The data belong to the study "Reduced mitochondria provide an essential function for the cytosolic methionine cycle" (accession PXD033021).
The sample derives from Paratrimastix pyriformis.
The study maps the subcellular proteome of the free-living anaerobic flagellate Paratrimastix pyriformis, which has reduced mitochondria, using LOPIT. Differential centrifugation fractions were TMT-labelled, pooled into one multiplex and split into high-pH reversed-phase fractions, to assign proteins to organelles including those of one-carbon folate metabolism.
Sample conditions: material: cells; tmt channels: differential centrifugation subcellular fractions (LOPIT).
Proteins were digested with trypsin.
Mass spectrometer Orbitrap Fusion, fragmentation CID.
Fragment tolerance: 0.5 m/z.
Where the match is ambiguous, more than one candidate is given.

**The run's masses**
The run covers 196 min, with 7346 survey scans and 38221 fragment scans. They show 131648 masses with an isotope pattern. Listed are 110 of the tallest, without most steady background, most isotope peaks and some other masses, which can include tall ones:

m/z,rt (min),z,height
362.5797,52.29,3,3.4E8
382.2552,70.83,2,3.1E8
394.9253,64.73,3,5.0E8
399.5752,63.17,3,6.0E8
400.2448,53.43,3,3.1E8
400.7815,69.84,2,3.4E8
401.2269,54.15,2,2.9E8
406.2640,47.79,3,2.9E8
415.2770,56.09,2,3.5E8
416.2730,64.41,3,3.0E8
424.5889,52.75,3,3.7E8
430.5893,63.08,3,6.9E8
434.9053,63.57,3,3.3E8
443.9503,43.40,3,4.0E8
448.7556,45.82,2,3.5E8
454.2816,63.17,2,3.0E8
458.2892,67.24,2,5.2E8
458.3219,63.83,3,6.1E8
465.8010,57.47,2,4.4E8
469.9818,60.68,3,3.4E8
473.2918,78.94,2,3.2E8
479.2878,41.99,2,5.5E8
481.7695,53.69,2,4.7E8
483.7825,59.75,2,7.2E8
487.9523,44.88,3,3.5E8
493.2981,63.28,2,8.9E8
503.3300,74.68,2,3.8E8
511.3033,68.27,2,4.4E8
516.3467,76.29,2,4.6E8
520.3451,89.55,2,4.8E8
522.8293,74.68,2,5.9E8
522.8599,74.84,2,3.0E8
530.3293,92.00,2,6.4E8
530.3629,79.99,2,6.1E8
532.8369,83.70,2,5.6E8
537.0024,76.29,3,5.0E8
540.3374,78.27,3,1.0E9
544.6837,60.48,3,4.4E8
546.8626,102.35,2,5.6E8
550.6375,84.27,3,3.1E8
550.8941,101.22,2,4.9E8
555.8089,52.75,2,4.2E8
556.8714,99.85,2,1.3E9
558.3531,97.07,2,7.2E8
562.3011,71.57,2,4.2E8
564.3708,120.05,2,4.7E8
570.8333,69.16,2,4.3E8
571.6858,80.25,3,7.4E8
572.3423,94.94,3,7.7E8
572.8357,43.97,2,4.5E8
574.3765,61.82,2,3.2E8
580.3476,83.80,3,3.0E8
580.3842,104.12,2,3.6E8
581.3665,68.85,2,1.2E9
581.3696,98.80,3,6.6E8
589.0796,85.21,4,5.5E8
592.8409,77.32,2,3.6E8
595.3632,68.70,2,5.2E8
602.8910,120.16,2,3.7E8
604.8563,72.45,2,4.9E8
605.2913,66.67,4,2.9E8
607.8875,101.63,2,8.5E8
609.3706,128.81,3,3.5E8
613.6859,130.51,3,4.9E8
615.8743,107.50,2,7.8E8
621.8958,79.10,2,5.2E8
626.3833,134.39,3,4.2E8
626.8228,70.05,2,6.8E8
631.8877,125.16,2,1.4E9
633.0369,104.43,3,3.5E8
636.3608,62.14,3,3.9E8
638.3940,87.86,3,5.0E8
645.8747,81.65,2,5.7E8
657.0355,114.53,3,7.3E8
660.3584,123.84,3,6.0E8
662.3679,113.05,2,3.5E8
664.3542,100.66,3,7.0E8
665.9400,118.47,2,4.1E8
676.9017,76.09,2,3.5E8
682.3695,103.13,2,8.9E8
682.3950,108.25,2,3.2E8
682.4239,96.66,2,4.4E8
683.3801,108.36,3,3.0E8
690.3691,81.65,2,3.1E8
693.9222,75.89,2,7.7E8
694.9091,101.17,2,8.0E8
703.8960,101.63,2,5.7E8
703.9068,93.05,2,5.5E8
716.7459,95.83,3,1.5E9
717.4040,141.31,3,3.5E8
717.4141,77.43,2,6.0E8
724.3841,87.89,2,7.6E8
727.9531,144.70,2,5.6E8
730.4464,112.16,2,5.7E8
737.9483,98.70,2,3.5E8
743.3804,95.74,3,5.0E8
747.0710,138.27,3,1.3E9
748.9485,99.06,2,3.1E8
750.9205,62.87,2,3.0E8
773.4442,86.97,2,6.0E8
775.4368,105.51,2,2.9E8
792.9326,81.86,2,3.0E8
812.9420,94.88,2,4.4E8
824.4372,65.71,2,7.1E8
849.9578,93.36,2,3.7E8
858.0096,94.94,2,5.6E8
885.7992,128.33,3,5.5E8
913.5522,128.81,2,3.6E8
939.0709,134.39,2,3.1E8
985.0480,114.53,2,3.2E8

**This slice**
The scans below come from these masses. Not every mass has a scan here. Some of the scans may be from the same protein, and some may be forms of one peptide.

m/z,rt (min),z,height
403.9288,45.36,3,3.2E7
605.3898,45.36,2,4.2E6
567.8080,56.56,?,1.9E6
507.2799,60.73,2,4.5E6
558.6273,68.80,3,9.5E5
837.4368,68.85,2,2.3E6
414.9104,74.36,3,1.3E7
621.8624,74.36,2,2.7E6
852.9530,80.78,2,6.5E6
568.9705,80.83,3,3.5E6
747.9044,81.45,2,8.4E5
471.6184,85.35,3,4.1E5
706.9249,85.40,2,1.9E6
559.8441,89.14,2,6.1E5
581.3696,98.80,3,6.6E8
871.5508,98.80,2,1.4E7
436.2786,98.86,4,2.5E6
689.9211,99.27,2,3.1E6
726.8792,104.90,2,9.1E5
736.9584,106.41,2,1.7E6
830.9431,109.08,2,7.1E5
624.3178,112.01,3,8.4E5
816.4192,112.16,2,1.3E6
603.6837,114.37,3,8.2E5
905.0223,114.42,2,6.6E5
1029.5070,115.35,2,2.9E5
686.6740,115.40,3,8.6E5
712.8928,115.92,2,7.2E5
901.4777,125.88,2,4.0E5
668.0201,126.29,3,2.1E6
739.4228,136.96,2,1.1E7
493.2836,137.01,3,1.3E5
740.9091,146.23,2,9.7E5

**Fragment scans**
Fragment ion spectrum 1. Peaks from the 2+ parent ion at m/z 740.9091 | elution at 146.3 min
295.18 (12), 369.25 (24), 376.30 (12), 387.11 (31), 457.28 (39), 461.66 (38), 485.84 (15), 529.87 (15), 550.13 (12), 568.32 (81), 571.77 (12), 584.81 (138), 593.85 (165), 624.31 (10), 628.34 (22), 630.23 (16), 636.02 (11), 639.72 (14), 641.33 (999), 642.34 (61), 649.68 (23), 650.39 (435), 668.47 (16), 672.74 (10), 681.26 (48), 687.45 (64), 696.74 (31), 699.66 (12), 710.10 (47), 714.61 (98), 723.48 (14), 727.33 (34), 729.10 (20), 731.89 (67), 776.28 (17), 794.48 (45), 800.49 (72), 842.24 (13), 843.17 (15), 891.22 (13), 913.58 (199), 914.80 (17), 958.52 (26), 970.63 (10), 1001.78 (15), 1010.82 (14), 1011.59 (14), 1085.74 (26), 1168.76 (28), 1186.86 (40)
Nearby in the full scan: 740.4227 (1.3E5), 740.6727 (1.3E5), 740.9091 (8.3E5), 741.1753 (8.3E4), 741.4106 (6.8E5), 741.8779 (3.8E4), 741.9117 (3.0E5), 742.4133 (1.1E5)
Candidate sequences:
1. [TMT6plex]-AGDTILIGDTLY: very strong
Peak labels:
- y2, 295.18
- y5, 568.32
- y6, 681.26
- b5, 687.45
- prec-18^2, 731.89
- y7, 794.48
- b6, 800.49
- b7, 913.58
- b8, 970.63
- b9, 1085.74
- b10-18, 1168.76
- b10, 1186.86

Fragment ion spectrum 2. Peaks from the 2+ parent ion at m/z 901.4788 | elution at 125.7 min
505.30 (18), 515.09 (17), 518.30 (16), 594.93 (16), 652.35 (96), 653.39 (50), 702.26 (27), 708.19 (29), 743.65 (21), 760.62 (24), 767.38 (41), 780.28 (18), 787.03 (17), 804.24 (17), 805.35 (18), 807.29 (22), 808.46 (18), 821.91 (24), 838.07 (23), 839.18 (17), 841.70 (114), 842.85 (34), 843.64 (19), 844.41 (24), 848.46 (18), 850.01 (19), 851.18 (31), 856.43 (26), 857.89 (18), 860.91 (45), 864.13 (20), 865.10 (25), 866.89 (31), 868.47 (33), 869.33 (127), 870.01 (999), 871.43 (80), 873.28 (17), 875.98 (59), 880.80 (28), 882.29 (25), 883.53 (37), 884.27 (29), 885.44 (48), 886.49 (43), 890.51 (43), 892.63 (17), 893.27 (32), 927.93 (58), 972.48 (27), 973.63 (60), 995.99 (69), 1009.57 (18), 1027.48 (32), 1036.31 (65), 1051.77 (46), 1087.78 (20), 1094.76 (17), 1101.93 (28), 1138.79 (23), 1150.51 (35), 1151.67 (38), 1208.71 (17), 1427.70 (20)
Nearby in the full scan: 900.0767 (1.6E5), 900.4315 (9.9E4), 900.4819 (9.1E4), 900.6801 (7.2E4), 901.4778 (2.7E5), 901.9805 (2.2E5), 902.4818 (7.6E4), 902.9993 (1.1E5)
Candidate sequences:
1. [TMT6plex]-M[Oxidation]SMLVLDDFEK[TMT6plex]: moderate
2. [TMT6plex]-MSM[Oxidation]LVLDDFEK[TMT6plex]: very weak
Peak labels for the first candidate:
- y2, 505.30
- y3, 652.35
- y3 M+1, 653.39
- b4, 708.19
- y4, 767.38
- b5, 807.29
- y5, 882.29
- b8, 1150.51

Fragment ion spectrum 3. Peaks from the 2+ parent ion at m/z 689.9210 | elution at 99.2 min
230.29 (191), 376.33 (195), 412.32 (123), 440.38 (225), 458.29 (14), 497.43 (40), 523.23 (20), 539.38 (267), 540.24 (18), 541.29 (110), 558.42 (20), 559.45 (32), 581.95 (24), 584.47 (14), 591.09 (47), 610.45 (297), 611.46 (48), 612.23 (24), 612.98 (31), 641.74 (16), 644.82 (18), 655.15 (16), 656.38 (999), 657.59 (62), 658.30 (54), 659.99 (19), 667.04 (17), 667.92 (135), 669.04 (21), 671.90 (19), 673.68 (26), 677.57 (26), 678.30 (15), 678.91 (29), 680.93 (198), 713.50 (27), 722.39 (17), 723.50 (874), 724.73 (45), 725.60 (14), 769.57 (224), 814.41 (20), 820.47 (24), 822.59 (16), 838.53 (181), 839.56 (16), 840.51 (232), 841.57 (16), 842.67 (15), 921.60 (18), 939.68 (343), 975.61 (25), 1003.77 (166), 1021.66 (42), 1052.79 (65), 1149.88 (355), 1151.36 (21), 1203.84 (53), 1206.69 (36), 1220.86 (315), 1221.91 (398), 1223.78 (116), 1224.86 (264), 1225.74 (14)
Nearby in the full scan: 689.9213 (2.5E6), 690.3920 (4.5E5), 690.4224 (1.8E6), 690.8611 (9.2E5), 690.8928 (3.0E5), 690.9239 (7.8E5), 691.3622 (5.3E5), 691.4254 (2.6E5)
Candidate sequences:
1. [TMT6plex]-PITDLAYK[TMT6plex]: very strong
Peak labels:
- y1, 376.33
- a2, 412.32
- b2, 440.38
- y2, 539.38
- y2 M+1, 540.24
- b3, 541.29
- y3, 610.45
- y3 M+1, 611.46
- b4, 656.38
- prec-18^2, 680.93
- y4, 723.50
- b5, 769.57
- y5-18, 820.47
- b6-18, 822.59
- y5, 838.53
- y5 M+1, 839.56
- b6, 840.51
- b6 M+1, 841.57
- y6-18, 921.60
- y6, 939.68
- a7, 975.61
- b7, 1003.77
- y7, 1052.79

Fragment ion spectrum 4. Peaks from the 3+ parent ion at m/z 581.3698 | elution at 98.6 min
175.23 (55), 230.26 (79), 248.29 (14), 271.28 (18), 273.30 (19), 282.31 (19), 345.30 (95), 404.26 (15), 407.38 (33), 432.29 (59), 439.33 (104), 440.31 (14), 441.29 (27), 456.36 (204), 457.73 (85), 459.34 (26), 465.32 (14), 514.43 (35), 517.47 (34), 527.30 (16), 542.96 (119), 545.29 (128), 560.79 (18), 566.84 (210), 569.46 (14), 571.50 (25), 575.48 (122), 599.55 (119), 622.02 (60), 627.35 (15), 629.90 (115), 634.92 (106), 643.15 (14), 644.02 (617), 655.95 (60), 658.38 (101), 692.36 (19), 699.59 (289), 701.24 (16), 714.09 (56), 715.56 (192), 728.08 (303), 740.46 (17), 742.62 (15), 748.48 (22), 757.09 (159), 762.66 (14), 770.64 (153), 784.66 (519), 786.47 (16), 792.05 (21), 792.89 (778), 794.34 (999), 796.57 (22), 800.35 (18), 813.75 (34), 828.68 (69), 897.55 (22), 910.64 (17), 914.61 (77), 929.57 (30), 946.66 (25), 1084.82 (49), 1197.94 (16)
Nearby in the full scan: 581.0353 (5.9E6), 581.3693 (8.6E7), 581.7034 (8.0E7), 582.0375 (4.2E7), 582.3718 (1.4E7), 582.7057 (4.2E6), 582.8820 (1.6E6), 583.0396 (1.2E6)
Candidate sequences:
1. [TMT6plex]-DSILGITK[TMT6plex]PAIR: very strong
Peak labels:
- y1, 175.23
- b1, 345.30
- y5^2, 407.38
- b2, 432.29
- y4-17, 439.33
- y4-17 M+1, 440.31
- y4, 456.36
- y6^2, 457.73
- y7^2, 514.43
- a3, 517.47
- y8^2, 542.96
- b3, 545.29
- prec-18^3, 575.48
- y9^2, 599.55
- b8-18^2, 634.92
- b8^2, 644.02
- y10^2, 655.95
- b4, 658.38
- y11^2, 699.59
- b5, 715.56
- b10^2, 728.08
- b11^2, 784.66
- y5-17, 796.57
- y5, 813.75
- b6, 828.68
- y6-17, 897.55
- y6, 914.61
- b7, 929.57
- y8, 1084.82

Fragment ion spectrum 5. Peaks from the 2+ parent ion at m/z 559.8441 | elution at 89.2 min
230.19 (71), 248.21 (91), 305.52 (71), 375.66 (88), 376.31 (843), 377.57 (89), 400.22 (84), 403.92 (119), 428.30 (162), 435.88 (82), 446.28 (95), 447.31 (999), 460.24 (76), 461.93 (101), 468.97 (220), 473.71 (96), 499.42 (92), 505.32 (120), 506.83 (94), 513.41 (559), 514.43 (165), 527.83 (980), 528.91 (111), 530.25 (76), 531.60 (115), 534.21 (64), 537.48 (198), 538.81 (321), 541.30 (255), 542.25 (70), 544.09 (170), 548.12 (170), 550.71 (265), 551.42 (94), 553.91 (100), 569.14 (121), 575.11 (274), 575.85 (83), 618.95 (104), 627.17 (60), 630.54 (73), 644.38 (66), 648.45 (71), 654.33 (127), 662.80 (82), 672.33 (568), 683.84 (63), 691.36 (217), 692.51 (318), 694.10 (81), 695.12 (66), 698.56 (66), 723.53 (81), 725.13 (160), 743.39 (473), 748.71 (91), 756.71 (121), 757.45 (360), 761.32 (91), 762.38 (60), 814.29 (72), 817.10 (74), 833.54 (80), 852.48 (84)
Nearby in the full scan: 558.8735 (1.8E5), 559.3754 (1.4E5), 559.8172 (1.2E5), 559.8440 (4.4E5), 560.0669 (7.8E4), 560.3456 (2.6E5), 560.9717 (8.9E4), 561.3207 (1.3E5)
Candidate sequences:
1. TAIAAMLAK[TMT6plex]: very strong
Peak labels:
- y1, 376.31
- b5, 428.30
- y2, 447.31
- b6-18, 541.30
- b6-18 M+1, 542.25
- prec-18^2, 550.71
- a7, 644.38
- b7-18, 654.33
- b7, 672.33
- y4, 691.36
- b8, 743.39
- y6, 833.54

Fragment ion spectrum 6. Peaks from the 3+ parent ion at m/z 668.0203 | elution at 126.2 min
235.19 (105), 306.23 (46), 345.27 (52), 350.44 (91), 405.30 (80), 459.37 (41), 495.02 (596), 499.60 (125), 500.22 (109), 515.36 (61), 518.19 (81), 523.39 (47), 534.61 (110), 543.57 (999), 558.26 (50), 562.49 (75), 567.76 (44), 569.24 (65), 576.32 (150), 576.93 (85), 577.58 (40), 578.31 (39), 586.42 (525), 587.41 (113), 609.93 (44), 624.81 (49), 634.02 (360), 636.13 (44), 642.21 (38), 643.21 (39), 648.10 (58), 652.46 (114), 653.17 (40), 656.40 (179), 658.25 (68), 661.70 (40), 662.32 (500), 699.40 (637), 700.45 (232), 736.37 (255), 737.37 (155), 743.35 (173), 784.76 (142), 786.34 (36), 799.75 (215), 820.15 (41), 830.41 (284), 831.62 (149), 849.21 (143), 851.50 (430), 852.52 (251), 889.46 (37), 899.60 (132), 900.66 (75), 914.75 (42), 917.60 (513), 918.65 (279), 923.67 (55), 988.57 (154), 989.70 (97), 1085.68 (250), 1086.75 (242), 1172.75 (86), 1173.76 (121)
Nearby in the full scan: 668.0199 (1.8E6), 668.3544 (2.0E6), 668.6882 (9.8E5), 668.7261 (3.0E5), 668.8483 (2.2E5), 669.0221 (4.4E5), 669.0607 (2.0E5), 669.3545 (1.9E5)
Candidate sequences:
1. [TMT6plex]-DIGAIMSPHDAFLVMR: very strong
Peak labels:
- y2, 306.23
- b1, 345.27
- b5^2, 350.44
- y3, 405.30
- y8^2, 495.02
- b3, 515.36
- y4, 518.19
- y9^2, 543.57
- b9^2, 576.32
- b4, 586.42
- b4 M+1, 587.41
- b10^2, 634.02
- y11^2, 652.46
- prec-18^3, 662.32
- b5, 699.40
- b5 M+1, 700.45
- y6, 736.37
- y6 M+1, 737.37
- b12^2, 743.35
- b13^2, 799.75
- b6, 830.41
- b14^2, 849.21
- y7, 851.50
- y7 M+1, 852.52
- b7-18, 899.60
- b7-18 M+1, 900.66
- b15^2, 914.75
- b7, 917.60
- b7 M+1, 918.65
- y8, 988.57
- y8 M+1, 989.70
- y9, 1085.68
- y10, 1172.75

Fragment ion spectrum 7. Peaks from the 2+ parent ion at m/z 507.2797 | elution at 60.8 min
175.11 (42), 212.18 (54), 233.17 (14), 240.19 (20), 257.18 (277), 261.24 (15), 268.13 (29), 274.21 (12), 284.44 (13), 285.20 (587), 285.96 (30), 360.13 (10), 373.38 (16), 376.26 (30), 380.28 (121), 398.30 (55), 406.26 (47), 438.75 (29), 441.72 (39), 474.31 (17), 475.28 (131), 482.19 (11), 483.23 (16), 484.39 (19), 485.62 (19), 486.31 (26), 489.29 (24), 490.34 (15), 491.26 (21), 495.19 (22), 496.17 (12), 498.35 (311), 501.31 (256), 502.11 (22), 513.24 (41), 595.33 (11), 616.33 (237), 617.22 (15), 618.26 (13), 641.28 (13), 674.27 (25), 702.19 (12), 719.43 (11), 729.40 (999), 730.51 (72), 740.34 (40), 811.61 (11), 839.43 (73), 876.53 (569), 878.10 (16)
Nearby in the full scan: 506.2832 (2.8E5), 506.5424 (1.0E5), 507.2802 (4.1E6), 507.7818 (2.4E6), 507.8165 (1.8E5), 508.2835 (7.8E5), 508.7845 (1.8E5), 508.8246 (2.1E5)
Candidate sequences:
1. HFLDQVVR: very strong
Peak labels:
- y1, 175.11
- a2 or y2-17, 257.18
- b2-17, 268.13
- y2, 274.21
- b2, 285.20
- b3-18, 380.28
- b3, 398.30
- y7^2, 438.75
- b4-18, 495.19
- prec-18^2, 498.35
- y4, 501.31
- b4, 513.24
- y5, 616.33
- y5 M+1, 617.22
- b5, 641.28
- y6, 729.40
- y6 M+1, 730.51
- b6, 740.34
- b7, 839.43
- y7, 876.53

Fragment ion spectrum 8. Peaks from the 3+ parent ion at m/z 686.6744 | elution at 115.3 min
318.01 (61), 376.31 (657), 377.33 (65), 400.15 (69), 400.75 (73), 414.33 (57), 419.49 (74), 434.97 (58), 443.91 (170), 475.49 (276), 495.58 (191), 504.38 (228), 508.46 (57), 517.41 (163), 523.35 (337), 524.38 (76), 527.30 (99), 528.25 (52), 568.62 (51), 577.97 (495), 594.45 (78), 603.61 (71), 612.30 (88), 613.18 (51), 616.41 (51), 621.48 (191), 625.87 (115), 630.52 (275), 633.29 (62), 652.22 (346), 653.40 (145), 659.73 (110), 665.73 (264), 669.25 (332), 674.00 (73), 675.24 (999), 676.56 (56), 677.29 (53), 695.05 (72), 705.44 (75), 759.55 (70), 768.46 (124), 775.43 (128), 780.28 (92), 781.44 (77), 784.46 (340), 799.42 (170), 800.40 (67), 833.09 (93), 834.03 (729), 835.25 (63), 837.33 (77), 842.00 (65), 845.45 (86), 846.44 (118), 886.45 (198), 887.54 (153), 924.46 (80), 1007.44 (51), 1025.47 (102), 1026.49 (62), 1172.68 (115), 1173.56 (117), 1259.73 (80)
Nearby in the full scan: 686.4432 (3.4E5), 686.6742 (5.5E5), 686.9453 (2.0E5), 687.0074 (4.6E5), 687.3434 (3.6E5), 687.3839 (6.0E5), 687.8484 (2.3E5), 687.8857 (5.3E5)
Candidate sequences:
1. [TMT6plex]-QMSGFGSTFSFEM[Oxidation]K[TMT6plex]: very strong
Peak labels:
- y1, 376.31
- y1 M+1, 377.33
- y4^2, 400.15
- y5^2, 443.91
- b8-18^2, 504.38
- y6^2, 517.41
- y2, 523.35
- y2 M+1, 524.38
- b9-18^2, 577.97
- b4-17, 616.41
- b10-18^2, 621.48
- b10^2, 630.52
- b4, 633.29
- y3, 652.22
- y3 M+1, 653.40
- b12-18^2, 759.55
- b12^2, 768.46
- b5, 780.28
- y4, 799.42
- y4 M+1, 800.40
- b13-18^2, 833.09
- b6, 837.33
- y5, 886.45
- b7, 924.46
- b8, 1025.47
- b8 M+1, 1026.49
- b9, 1172.68
- b10, 1259.73

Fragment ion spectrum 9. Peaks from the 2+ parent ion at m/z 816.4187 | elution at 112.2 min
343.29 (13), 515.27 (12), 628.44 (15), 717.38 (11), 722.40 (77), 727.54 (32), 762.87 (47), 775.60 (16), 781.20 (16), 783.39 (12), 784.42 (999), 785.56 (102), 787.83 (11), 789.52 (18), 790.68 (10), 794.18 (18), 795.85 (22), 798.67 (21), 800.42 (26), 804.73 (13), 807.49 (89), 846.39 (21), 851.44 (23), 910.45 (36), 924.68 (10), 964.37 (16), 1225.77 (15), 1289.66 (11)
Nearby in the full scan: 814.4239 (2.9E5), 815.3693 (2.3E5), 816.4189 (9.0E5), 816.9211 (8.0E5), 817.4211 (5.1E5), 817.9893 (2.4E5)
Candidate sequences:
1. [TMT6plex]-LTYDELM[Oxidation]AQFR: strong
Peak labels:
- b1, 343.29
- b4, 722.40
- prec-18^2, 807.49
- b5, 851.44
- y7, 910.45

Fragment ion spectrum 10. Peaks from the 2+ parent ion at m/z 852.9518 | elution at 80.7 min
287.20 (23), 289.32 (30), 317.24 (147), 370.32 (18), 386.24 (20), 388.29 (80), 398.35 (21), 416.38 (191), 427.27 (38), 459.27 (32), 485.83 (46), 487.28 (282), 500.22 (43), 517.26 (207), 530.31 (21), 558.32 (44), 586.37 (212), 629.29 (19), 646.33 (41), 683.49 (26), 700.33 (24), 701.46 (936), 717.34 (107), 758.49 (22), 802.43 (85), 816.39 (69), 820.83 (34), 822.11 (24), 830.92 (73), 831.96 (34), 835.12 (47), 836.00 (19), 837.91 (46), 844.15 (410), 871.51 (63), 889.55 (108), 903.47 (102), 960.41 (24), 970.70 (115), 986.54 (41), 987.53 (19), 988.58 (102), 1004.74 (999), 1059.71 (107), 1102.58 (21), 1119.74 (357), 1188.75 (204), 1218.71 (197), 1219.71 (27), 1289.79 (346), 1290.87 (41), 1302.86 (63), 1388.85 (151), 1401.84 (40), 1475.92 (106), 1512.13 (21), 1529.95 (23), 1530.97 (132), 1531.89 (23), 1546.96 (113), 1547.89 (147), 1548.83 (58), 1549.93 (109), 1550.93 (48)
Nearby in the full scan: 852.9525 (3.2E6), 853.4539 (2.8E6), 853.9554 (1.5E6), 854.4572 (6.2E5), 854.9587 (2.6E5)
Candidate sequences:
1. [TMT6plex]-SVAVDTSVAENVER: very strong
Peak labels:
- y2-17, 287.20
- a1, 289.32
- b1, 317.24
- y3-17, 386.24
- a2, 388.29
- b2-18, 398.35
- b2, 416.38
- a3, 459.27
- b3, 487.28
- y4-17, 500.22
- y4, 517.26
- a4, 558.32
- b4, 586.37
- y5-17, 629.29
- y5, 646.33
- b5-18, 683.49
- y6-17, 700.33
- b5, 701.46
- y6, 717.34
- b6, 802.43
- y7, 816.39
- prec-18^2, 844.15
- b7-18, 871.51
- b7, 889.55
- y8, 903.47
- b8-18, 970.70
- y9-18, 986.54
- b8, 988.58
- y9, 1004.74
- b9, 1059.71
- y10-17, 1102.58
- y10, 1119.74
- b10, 1188.75
- y11, 1218.71
- y11 M+1, 1219.71
- y12, 1289.79
- y12 M+1, 1290.87
- b11, 1302.86
- y13, 1388.85
- b12, 1401.84
- b13, 1530.97
- b13 M+1, 1531.89

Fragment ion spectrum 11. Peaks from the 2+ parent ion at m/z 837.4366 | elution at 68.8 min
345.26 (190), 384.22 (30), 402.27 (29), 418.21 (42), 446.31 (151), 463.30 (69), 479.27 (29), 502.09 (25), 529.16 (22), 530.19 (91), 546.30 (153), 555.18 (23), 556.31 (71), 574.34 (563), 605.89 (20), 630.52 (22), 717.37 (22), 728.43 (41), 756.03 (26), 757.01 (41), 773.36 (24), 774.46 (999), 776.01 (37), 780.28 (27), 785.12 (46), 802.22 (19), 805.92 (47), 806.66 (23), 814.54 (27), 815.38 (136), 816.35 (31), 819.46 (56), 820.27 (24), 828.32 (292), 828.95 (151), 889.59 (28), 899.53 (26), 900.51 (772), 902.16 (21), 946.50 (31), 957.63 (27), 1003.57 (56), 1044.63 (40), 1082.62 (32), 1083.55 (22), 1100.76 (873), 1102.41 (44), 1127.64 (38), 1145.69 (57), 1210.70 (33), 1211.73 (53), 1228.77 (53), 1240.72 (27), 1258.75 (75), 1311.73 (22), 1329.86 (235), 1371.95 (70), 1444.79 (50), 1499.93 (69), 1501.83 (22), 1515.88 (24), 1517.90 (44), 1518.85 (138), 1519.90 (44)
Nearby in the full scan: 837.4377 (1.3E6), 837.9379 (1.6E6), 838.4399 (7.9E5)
Candidate sequences:
1. [TMT6plex]-DTQPGGDGSTLLQR: very strong
Peak labels:
- b1, 345.26
- b2, 446.31
- a3, 546.30
- b3-18, 556.31
- b3, 574.34
- y5, 630.52
- y6, 717.37
- b5, 728.43
- y7, 774.46
- prec-18^2, 828.32
- y8, 889.59
- b7, 900.51
- y9, 946.50
- b8, 957.63
- y10, 1003.57
- b9, 1044.63
- y11-18, 1082.62
- y11-18 M+1, 1083.55
- y11, 1100.76
- b10-18, 1127.64
- b10, 1145.69
- y12-18, 1210.70
- y12-17, 1211.73
- y12, 1228.77
- b11-18, 1240.72
- b11, 1258.75
- y13-18, 1311.73
- y13, 1329.86
- b12, 1371.95
- b13, 1499.93

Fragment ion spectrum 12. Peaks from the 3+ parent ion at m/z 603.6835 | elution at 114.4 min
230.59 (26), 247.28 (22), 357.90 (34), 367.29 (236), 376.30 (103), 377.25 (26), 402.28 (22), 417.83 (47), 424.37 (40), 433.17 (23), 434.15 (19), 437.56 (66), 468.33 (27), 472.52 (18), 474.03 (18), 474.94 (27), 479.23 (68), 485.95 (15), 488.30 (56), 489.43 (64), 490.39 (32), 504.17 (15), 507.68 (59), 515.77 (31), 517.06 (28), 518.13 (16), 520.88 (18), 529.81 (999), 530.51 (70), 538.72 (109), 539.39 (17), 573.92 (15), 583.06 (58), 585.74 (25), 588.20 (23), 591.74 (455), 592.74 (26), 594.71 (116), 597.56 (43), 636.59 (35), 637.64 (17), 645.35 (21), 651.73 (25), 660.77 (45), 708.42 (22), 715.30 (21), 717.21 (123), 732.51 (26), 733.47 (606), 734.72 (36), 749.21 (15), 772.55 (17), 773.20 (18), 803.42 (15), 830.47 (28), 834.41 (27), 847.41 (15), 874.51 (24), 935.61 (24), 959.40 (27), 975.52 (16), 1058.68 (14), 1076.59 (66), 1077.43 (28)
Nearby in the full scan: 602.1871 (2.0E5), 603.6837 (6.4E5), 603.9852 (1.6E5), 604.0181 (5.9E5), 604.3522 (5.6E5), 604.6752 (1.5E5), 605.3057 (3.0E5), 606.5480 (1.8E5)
Candidate sequences:
1. [TMT6plex]-GMGAVSAATTPFLK[TMT6plex]: very strong
Peak labels:
- y4^2, 367.29
- y1, 376.30
- y1 M+1, 377.25
- b7^2, 402.28
- y5^2, 417.83
- y6^2, 468.33
- b9^2, 488.30
- y2, 489.43
- b10-18^2, 529.81
- b10^2, 538.72
- y9^2, 583.06
- y3, 636.59
- y3 M+1, 637.64
- b5, 645.35
- b13-18^2, 708.42
- b13^2, 717.21
- b6, 732.51
- y4, 733.47
- b7, 803.42
- b8, 874.51
- y6, 935.61
- b9, 975.52
- b10, 1076.59
- b10 M+1, 1077.43

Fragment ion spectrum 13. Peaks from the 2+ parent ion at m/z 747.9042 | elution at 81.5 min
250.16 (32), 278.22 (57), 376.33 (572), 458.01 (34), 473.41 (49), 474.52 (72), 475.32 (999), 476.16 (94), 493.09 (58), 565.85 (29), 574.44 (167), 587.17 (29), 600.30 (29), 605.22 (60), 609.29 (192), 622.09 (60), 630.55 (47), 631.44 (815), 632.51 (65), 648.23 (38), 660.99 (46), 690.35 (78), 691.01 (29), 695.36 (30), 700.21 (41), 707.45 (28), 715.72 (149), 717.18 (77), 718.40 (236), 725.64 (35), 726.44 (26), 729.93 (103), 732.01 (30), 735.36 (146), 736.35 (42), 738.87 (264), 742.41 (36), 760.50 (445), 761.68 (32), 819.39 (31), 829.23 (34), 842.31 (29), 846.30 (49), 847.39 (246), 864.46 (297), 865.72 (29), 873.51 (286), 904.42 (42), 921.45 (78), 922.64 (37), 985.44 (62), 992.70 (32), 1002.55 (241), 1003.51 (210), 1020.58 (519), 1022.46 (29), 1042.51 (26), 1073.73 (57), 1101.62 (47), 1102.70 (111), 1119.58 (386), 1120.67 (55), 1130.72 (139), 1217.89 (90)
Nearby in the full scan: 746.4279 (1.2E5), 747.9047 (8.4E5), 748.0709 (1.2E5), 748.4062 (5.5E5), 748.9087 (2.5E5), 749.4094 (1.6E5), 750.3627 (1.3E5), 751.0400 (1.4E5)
Candidate sequences:
1. NYSGAELEGVVK[TMT6plex]: strong
Peak labels:
- a2, 250.16
- b2, 278.22
- y1, 376.33
- y2, 475.32
- y9^2, 565.85
- y3, 574.44
- b6-17, 605.22
- y10^2, 609.29
- y4, 631.44
- y4 M+1, 632.51
- y11^2, 691.01
- b7-17, 718.40
- b7, 735.36
- b7 M+1, 736.35
- prec-18^2, 738.87
- y5-18, 742.41
- y5, 760.50
- y5 M+1, 761.68
- b8-17, 847.39
- b8, 864.46
- y6, 873.51
- b9-17, 904.42
- b9, 921.45
- b9 M+1, 922.64
- y7, 1002.55
- b10, 1020.58
- y8, 1073.73
- b11-18, 1101.62
- b11, 1119.58
- b11 M+1, 1120.67
- y9, 1130.72
- y10, 1217.89

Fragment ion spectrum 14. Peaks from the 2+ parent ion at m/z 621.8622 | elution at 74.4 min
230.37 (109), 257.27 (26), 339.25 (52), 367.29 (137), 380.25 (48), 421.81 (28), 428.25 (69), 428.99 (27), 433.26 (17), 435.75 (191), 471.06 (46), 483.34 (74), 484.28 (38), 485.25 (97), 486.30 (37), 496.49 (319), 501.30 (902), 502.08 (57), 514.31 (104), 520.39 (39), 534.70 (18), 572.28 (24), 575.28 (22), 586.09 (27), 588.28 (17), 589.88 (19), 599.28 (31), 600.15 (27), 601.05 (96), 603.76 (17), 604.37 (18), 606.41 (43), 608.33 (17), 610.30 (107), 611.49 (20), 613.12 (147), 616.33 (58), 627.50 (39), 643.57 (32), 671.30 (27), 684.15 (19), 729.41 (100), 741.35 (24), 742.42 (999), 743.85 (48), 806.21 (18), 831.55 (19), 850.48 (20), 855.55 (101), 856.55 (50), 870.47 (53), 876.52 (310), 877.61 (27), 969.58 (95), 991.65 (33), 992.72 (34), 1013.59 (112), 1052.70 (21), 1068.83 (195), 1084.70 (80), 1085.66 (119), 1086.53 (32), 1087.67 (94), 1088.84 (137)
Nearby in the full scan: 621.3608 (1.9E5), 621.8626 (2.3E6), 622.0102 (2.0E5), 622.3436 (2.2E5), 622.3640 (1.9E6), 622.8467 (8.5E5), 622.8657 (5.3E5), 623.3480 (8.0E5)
Compared with scan 7, this peptide measures about 229.17 Da heavier. Recurring here: that scan's y4, y5, y6 and y7. Moved by the same mass: that scan's b2 to 514.31, b3 to 627.50, b4 to 742.42, b5 to 870.47, b6 to 969.58.
Candidate sequences:
1. [TMT6plex]-HFLDQVVR: very strong
Peak labels:
- y2-17, 257.27
- a1, 339.25
- b1, 367.29
- b5^2, 435.75
- y4-18, 483.34
- b6^2, 485.25
- y4, 501.30
- b2, 514.31
- prec-18^2, 613.12
- y5, 616.33
- b3, 627.50
- y6, 729.41
- b4, 742.42
- b5, 870.47
- y7, 876.52
- y7 M+1, 877.61
- b6, 969.58

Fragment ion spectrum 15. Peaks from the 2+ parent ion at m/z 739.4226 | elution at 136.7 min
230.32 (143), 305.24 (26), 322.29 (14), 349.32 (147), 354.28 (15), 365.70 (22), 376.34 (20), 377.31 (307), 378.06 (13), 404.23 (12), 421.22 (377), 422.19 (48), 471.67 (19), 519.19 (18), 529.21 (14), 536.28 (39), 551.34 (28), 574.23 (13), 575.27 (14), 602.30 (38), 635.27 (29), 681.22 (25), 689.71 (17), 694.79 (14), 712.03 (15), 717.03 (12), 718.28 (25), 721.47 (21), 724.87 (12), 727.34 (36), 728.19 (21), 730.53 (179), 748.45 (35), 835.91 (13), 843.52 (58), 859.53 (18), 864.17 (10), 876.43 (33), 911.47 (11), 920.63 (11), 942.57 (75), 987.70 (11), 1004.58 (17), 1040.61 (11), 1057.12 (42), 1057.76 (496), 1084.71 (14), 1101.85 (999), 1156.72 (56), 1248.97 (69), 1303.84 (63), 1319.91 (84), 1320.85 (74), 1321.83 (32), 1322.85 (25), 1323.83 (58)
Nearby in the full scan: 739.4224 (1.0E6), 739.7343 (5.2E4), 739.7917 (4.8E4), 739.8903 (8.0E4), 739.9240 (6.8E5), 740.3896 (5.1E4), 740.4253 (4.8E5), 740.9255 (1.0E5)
Candidate sequences:
1. [TMT6plex]-FPQQLVDVFR: very strong
Peak labels:
- y2-17, 305.24
- a1, 349.32
- b1, 377.31
- y3, 421.22
- y3 M+1, 422.19
- y4, 536.28
- y9^2, 551.34
- b3, 602.30
- y5, 635.27
- y6, 748.45
- b5, 843.52
- y7, 876.43
- b6, 942.57
- b7, 1057.76
- y9, 1101.85
- b8, 1156.72
- b9, 1303.84

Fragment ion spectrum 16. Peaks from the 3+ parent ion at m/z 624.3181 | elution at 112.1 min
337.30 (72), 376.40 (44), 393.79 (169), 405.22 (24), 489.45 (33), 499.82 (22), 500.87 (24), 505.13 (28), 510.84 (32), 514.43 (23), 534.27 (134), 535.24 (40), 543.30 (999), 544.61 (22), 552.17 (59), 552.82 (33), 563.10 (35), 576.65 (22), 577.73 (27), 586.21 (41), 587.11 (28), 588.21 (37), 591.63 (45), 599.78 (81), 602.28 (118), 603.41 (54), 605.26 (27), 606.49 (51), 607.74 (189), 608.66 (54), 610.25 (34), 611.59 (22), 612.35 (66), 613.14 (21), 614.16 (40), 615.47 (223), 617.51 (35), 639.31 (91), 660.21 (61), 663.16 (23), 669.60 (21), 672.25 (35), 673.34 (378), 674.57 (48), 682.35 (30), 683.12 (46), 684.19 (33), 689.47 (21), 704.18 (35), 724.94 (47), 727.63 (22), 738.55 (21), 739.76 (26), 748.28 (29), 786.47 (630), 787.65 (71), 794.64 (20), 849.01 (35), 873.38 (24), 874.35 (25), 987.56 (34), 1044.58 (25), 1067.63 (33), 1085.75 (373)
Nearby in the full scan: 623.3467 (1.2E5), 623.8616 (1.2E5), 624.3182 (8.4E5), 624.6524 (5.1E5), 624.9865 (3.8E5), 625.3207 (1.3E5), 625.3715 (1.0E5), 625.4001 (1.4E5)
Candidate sequences:
1. [TMT6plex]-ATEAALPDSFSFETR: very strong
Peak labels:
- y6^2 or b6^2, 393.79
- y3, 405.22
- y9^2 or b9^2, 543.30
- y4, 552.17
- y10^2, 599.78
- b4, 602.28
- b4 M+1, 603.41
- b10-18^2, 607.74
- y5, 639.31
- b5, 673.34
- y6 or b6, 786.47
- y7, 873.38
- b9 or y9, 1085.75

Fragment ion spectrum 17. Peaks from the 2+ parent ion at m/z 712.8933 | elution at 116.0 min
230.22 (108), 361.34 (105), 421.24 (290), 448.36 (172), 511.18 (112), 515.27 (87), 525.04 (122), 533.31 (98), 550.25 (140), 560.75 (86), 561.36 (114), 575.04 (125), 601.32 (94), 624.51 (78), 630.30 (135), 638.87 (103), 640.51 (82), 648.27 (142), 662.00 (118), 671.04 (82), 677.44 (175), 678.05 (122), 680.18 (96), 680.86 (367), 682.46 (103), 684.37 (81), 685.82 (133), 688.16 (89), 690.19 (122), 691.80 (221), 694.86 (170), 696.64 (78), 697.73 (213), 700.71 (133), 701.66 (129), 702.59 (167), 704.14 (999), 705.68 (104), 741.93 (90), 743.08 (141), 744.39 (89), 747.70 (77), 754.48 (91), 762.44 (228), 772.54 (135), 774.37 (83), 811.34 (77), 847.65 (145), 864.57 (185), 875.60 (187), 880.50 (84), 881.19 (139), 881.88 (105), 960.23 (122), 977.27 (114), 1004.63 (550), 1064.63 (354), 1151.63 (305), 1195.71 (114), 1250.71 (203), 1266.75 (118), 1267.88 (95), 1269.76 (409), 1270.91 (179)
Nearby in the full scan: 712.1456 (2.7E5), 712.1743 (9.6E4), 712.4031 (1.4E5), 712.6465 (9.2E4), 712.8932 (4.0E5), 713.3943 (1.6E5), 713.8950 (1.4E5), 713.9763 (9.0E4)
Candidate sequences:
1. [TMT6plex]-MSLSNLEFVR: very strong
Peak labels:
- b1, 361.34
- y3, 421.24
- b2, 448.36
- a3 or y4-17, 533.31
- y4, 550.25
- b3, 561.36
- b4-18, 630.30
- b4, 648.27
- prec-18^2, 704.14
- b5-18, 744.39
- b5, 762.44
- y7, 864.57
- b6, 875.60
- b7, 1004.63
- y9, 1064.63
- b8, 1151.63
- b9, 1250.71

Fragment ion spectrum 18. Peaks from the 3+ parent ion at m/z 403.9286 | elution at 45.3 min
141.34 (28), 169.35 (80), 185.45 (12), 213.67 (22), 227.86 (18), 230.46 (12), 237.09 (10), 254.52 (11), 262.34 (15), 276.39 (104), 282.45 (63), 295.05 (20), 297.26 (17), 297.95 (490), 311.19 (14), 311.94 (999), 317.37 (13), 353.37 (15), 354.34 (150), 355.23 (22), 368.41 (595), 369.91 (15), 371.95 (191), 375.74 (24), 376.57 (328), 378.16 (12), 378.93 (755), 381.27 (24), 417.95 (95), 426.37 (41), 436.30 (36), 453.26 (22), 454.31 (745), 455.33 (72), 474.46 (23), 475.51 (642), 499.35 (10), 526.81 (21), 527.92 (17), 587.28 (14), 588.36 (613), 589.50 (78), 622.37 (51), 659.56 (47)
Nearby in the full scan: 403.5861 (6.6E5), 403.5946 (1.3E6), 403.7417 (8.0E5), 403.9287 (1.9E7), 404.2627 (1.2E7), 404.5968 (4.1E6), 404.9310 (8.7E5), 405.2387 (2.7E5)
Candidate sequences:
1. [TMT6plex]-SHPAIVK[TMT6plex]: very strong
Peak labels:
- b3^2, 276.39
- b4^2, 311.94
- b5^2, 368.41
- y1, 376.57
- y5^2, 378.93
- b6^2, 417.95
- a2, 426.37
- b2-18, 436.30
- b2, 454.31
- b2 M+1, 455.33
- y2, 475.51
- y3, 588.36
- y3 M+1, 589.50
- b4, 622.37
- y4, 659.56

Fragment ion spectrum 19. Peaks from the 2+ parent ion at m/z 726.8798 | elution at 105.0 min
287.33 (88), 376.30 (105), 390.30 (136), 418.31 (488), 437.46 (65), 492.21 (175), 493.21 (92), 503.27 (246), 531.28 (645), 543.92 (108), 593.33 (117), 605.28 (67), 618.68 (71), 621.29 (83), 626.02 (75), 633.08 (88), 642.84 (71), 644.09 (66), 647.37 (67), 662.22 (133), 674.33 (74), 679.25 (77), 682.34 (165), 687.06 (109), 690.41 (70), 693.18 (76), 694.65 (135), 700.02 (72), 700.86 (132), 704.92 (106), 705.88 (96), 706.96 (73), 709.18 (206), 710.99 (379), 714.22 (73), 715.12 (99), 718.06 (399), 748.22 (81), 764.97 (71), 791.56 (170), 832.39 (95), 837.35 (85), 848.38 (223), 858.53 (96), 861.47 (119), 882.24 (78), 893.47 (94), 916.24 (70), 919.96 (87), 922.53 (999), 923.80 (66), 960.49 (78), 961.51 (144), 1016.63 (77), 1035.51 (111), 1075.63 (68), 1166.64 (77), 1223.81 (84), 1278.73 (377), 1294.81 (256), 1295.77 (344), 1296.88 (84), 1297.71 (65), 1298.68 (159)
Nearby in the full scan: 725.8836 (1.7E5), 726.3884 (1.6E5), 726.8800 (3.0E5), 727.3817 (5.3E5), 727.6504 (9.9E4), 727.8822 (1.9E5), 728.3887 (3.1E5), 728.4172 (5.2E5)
Candidate sequences:
1. [TMT6plex]-GMIPYGPAFDR: very strong
Peak labels:
- b1, 287.33
- a2, 390.30
- b2, 418.31
- y3, 437.46
- a3, 503.27
- b3, 531.28
- y5, 605.28
- y6, 662.22
- prec-18^2, 718.06
- b5, 791.56
- b6, 848.38
- y8, 922.53
- b8, 1016.63
- y9, 1035.51
- y10, 1166.64
- b10, 1278.73

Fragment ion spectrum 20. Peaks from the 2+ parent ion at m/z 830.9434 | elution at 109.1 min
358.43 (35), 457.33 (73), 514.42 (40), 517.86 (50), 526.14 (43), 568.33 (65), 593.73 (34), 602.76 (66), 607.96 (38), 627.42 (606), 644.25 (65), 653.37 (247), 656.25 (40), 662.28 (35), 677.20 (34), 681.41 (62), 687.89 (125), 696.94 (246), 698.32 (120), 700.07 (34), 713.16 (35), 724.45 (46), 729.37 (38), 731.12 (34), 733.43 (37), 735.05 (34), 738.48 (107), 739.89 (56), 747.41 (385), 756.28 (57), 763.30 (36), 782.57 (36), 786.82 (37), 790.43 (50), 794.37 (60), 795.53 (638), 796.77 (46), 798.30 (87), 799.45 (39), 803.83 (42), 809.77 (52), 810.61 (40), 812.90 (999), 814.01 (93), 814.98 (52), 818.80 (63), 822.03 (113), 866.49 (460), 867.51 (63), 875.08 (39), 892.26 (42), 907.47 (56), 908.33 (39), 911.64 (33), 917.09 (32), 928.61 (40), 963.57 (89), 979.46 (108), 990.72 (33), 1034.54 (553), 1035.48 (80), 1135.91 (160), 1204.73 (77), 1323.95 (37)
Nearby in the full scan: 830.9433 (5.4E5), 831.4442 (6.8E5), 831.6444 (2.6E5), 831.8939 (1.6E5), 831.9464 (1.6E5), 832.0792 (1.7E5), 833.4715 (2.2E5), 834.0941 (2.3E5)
Candidate sequences:
1. [TMT6plex]-QVGLPAPAATSTSTM: very strong
Peak labels:
- b1, 358.43
- b2, 457.33
- b3, 514.42
- y5, 526.14
- b4 or y6, 627.42
- y7, 698.32
- b5, 724.45
- b6, 795.53
- prec-18^2, 822.03
- y9, 866.49
- y9 M+1, 867.51
- b8, 963.57
- y11, 1034.54
- y11 M+1, 1035.48
- b10, 1135.91
- b12, 1323.95

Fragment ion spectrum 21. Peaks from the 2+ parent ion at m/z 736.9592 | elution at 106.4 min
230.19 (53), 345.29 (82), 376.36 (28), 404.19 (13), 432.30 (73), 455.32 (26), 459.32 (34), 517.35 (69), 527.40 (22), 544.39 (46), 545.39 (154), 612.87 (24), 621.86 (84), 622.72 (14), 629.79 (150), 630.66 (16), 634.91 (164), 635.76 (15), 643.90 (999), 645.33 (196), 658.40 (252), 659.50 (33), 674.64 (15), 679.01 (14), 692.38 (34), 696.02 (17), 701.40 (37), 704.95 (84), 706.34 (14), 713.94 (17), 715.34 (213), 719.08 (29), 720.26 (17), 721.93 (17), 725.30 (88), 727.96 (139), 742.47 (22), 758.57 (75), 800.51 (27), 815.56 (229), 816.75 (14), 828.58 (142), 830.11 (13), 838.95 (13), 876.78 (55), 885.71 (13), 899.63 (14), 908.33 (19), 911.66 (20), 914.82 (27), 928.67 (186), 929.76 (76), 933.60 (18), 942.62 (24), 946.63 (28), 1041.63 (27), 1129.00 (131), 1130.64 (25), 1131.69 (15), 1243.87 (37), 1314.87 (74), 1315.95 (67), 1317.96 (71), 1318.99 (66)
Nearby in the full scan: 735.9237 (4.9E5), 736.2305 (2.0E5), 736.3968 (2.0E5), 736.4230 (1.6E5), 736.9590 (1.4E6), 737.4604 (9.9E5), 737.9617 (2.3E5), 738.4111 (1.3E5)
Compared with scan 4, the neutral mass is about 269.18 Da lighter. Recurring here: that scan's b1, b2, b3, b4, b5, b6 and b8^2. Moved by the same mass: scan 4's y5 to 544.39 (y3 here), y6 to 645.33 (y4 here), y8 to 815.56 (y6 here).
Candidate sequences:
1. [TMT6plex]-DSILGITK[TMT6plex]PA: very strong
Peak labels:
- b1, 345.29
- b2, 432.30
- a3, 517.35
- y3, 544.39
- b3, 545.39
- b8^2, 643.90
- y4, 645.33
- b4, 658.40
- b4 M+1, 659.50
- b5, 715.34
- prec-18^2, 727.96
- y5, 758.57
- a6, 800.51
- y6, 815.56
- y6 M+1, 816.75
- b6, 828.58
- y7, 928.67
- y8, 1041.63

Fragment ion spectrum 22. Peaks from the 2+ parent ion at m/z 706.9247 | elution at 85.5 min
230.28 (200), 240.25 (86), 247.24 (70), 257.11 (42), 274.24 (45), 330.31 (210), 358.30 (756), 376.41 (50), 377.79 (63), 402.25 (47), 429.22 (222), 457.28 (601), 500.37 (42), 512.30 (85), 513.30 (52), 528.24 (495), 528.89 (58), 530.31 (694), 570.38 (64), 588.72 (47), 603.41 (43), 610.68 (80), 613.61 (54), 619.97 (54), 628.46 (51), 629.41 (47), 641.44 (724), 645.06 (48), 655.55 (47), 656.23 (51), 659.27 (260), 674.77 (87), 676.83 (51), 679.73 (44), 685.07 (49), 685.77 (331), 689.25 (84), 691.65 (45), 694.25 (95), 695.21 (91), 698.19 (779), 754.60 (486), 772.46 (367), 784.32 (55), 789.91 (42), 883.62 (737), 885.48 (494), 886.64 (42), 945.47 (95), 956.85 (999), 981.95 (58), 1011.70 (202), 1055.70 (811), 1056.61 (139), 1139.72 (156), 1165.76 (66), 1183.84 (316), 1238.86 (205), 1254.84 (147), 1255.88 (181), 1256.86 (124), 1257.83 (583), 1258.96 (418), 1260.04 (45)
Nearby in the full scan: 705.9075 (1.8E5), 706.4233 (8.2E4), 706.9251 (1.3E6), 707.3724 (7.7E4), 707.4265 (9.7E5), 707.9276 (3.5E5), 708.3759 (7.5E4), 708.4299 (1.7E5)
Candidate sequences:
1. [TMT6plex]-QVALLEQQVR: very strong
Peak labels:
- y2, 274.24
- a1, 330.31
- b1, 358.30
- y3, 402.25
- a2, 429.22
- b2, 457.28
- a3, 500.37
- y4-18, 512.30
- b3 or y9^2, 528.24
- y4, 530.31
- a4, 613.61
- b4, 641.44
- y5, 659.27
- prec-18^2, 698.19
- b5, 754.60
- y6, 772.46
- b6, 883.62
- y7, 885.48
- y7 M+1, 886.64
- b7, 1011.70
- y9, 1055.70
- y9 M+1, 1056.61
- b8, 1139.72
- b9, 1238.86

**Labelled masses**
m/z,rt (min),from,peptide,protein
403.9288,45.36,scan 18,[TMT6plex]-SHPAIVK[TMT6plex],Methionine gamma-lyase (A0ABQ8UQM8)
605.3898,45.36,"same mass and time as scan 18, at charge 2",[TMT6plex]-SHPAIVK[TMT6plex],Methionine gamma-lyase (A0ABQ8UQM8)
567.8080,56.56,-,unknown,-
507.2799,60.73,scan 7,HFLDQVVR,Histone H4 (A0ABQ8UHJ3)
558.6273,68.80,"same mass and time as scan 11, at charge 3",[TMT6plex]-DTQPGGDGSTLLQR,Zinc-binding protein (A0ABQ8U238)
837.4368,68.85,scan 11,[TMT6plex]-DTQPGGDGSTLLQR,Zinc-binding protein (A0ABQ8U238)
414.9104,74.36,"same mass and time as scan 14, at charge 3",[TMT6plex]-HFLDQVVR,Histone H4 (A0ABQ8UHJ3)
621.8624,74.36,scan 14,[TMT6plex]-HFLDQVVR,Histone H4 (A0ABQ8UHJ3)
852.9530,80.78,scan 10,[TMT6plex]-SVAVDTSVAENVER,Methionine gamma-lyase (A0ABQ8UQM8)
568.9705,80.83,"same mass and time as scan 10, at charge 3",[TMT6plex]-SVAVDTSVAENVER,Methionine gamma-lyase (A0ABQ8UQM8)
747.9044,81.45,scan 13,NYSGAELEGVVK[TMT6plex],Vesicle-fusing ATPase (A0ABQ8U9R8)
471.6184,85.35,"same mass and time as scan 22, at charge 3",[TMT6plex]-QVALLEQQVR,Zinc-binding protein (A0ABQ8U238)
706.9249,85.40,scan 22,[TMT6plex]-QVALLEQQVR,Zinc-binding protein (A0ABQ8U238)
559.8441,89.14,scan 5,TAIAAMLAK[TMT6plex],Vesicle-fusing ATPase (A0ABQ8U9R8)
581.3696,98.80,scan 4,[TMT6plex]-DSILGITK[TMT6plex]PAIR,Histone H4 (A0ABQ8UHJ3)
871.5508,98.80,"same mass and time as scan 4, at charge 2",[TMT6plex]-DSILGITK[TMT6plex]PAIR,Histone H4 (A0ABQ8UHJ3)
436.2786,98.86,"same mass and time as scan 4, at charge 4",[TMT6plex]-DSILGITK[TMT6plex]PAIR,Histone H4 (A0ABQ8UHJ3)
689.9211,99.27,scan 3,[TMT6plex]-PITDLAYK[TMT6plex],Lysophospholipid acyltransferase LPEAT1 (A0ABQ8UUJ0)
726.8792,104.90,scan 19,[TMT6plex]-GMIPYGPAFDR,Vesicle-fusing ATPase (A0ABQ8U9R8)
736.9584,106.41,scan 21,[TMT6plex]-DSILGITK[TMT6plex]PA,Histone H4 (A0ABQ8UHJ3)
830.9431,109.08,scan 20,[TMT6plex]-QVGLPAPAATSTSTM,Vesicle-fusing ATPase (A0ABQ8U9R8)
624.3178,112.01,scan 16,[TMT6plex]-ATEAALPDSFSFETR,Methionine gamma-lyase (A0ABQ8UQM8)
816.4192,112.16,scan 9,[TMT6plex]-LTYDELM[Oxidation]AQFR,Vesicle-fusing ATPase (A0ABQ8U9R8)
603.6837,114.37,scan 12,[TMT6plex]-GMGAVSAATTPFLK[TMT6plex],Methionine gamma-lyase (A0ABQ8UQM8)
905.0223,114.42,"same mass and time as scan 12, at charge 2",[TMT6plex]-GMGAVSAATTPFLK[TMT6plex],Methionine gamma-lyase (A0ABQ8UQM8)
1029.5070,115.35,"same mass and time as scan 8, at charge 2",[TMT6plex]-QMSGFGSTFSFEM[Oxidation]K[TMT6plex],Methionine gamma-lyase (A0ABQ8UQM8)
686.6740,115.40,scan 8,[TMT6plex]-QMSGFGSTFSFEM[Oxidation]K[TMT6plex],Methionine gamma-lyase (A0ABQ8UQM8)
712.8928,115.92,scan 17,[TMT6plex]-MSLSNLEFVR,Zinc-binding protein (A0ABQ8U238)
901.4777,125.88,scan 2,[TMT6plex]-M[Oxidation]SMLVLDDFEK[TMT6plex] (site uncertain),Vesicle-fusing ATPase (A0ABQ8U9R8)
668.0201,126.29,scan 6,[TMT6plex]-DIGAIMSPHDAFLVMR,Methionine gamma-lyase (A0ABQ8UQM8)
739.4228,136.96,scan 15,[TMT6plex]-FPQQLVDVFR,Lysophospholipid acyltransferase LPEAT1 (A0ABQ8UUJ0)
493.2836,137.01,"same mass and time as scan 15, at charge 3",[TMT6plex]-FPQQLVDVFR,Lysophospholipid acyltransferase LPEAT1 (A0ABQ8UUJ0)
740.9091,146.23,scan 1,[TMT6plex]-AGDTILIGDTLY,Methionine gamma-lyase (A0ABQ8UQM8)

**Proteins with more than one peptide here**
- Scans 1, 6, 8, 10, 12, 16 and 18: 7 peptides of Methionine gamma-lyase (PAPYR_5066, A0ABQ8UQM8). These scans cover residues 50-64, 139-164, 182-195, 293-308, 333-339 and 357-370 of its 450 residues.
- Scans 2, 5, 9, 13, 19 and 20: 6 peptides of Vesicle-fusing ATPase (PAPYR_9961, A0ABQ8U9R8). These scans cover residues 43-54, 148-158, 192-200, 241-251, 464-474 and 499-513 of its 513 residues.
- Scans 3 and 15: 2 peptides of Lysophospholipid acyltransferase LPEAT1 (PAPYR_812, A0ABQ8UUJ0). These scans cover residues 44-53 and 314-321 of its 426 residues.
- Scans 4, 7, 14 and 21: 3 peptides of Histone H4 (PAPYR_1215, A0ABQ8UHJ3). These scans cover residues 25-36 and 61-68 of its 103 residues.
- Scans 11, 17 and 22: 3 peptides of Zinc-binding protein (PAPYR_12301, A0ABQ8U238). These scans cover residues 1-10, 216-229 and 413-422 of its 516 residues.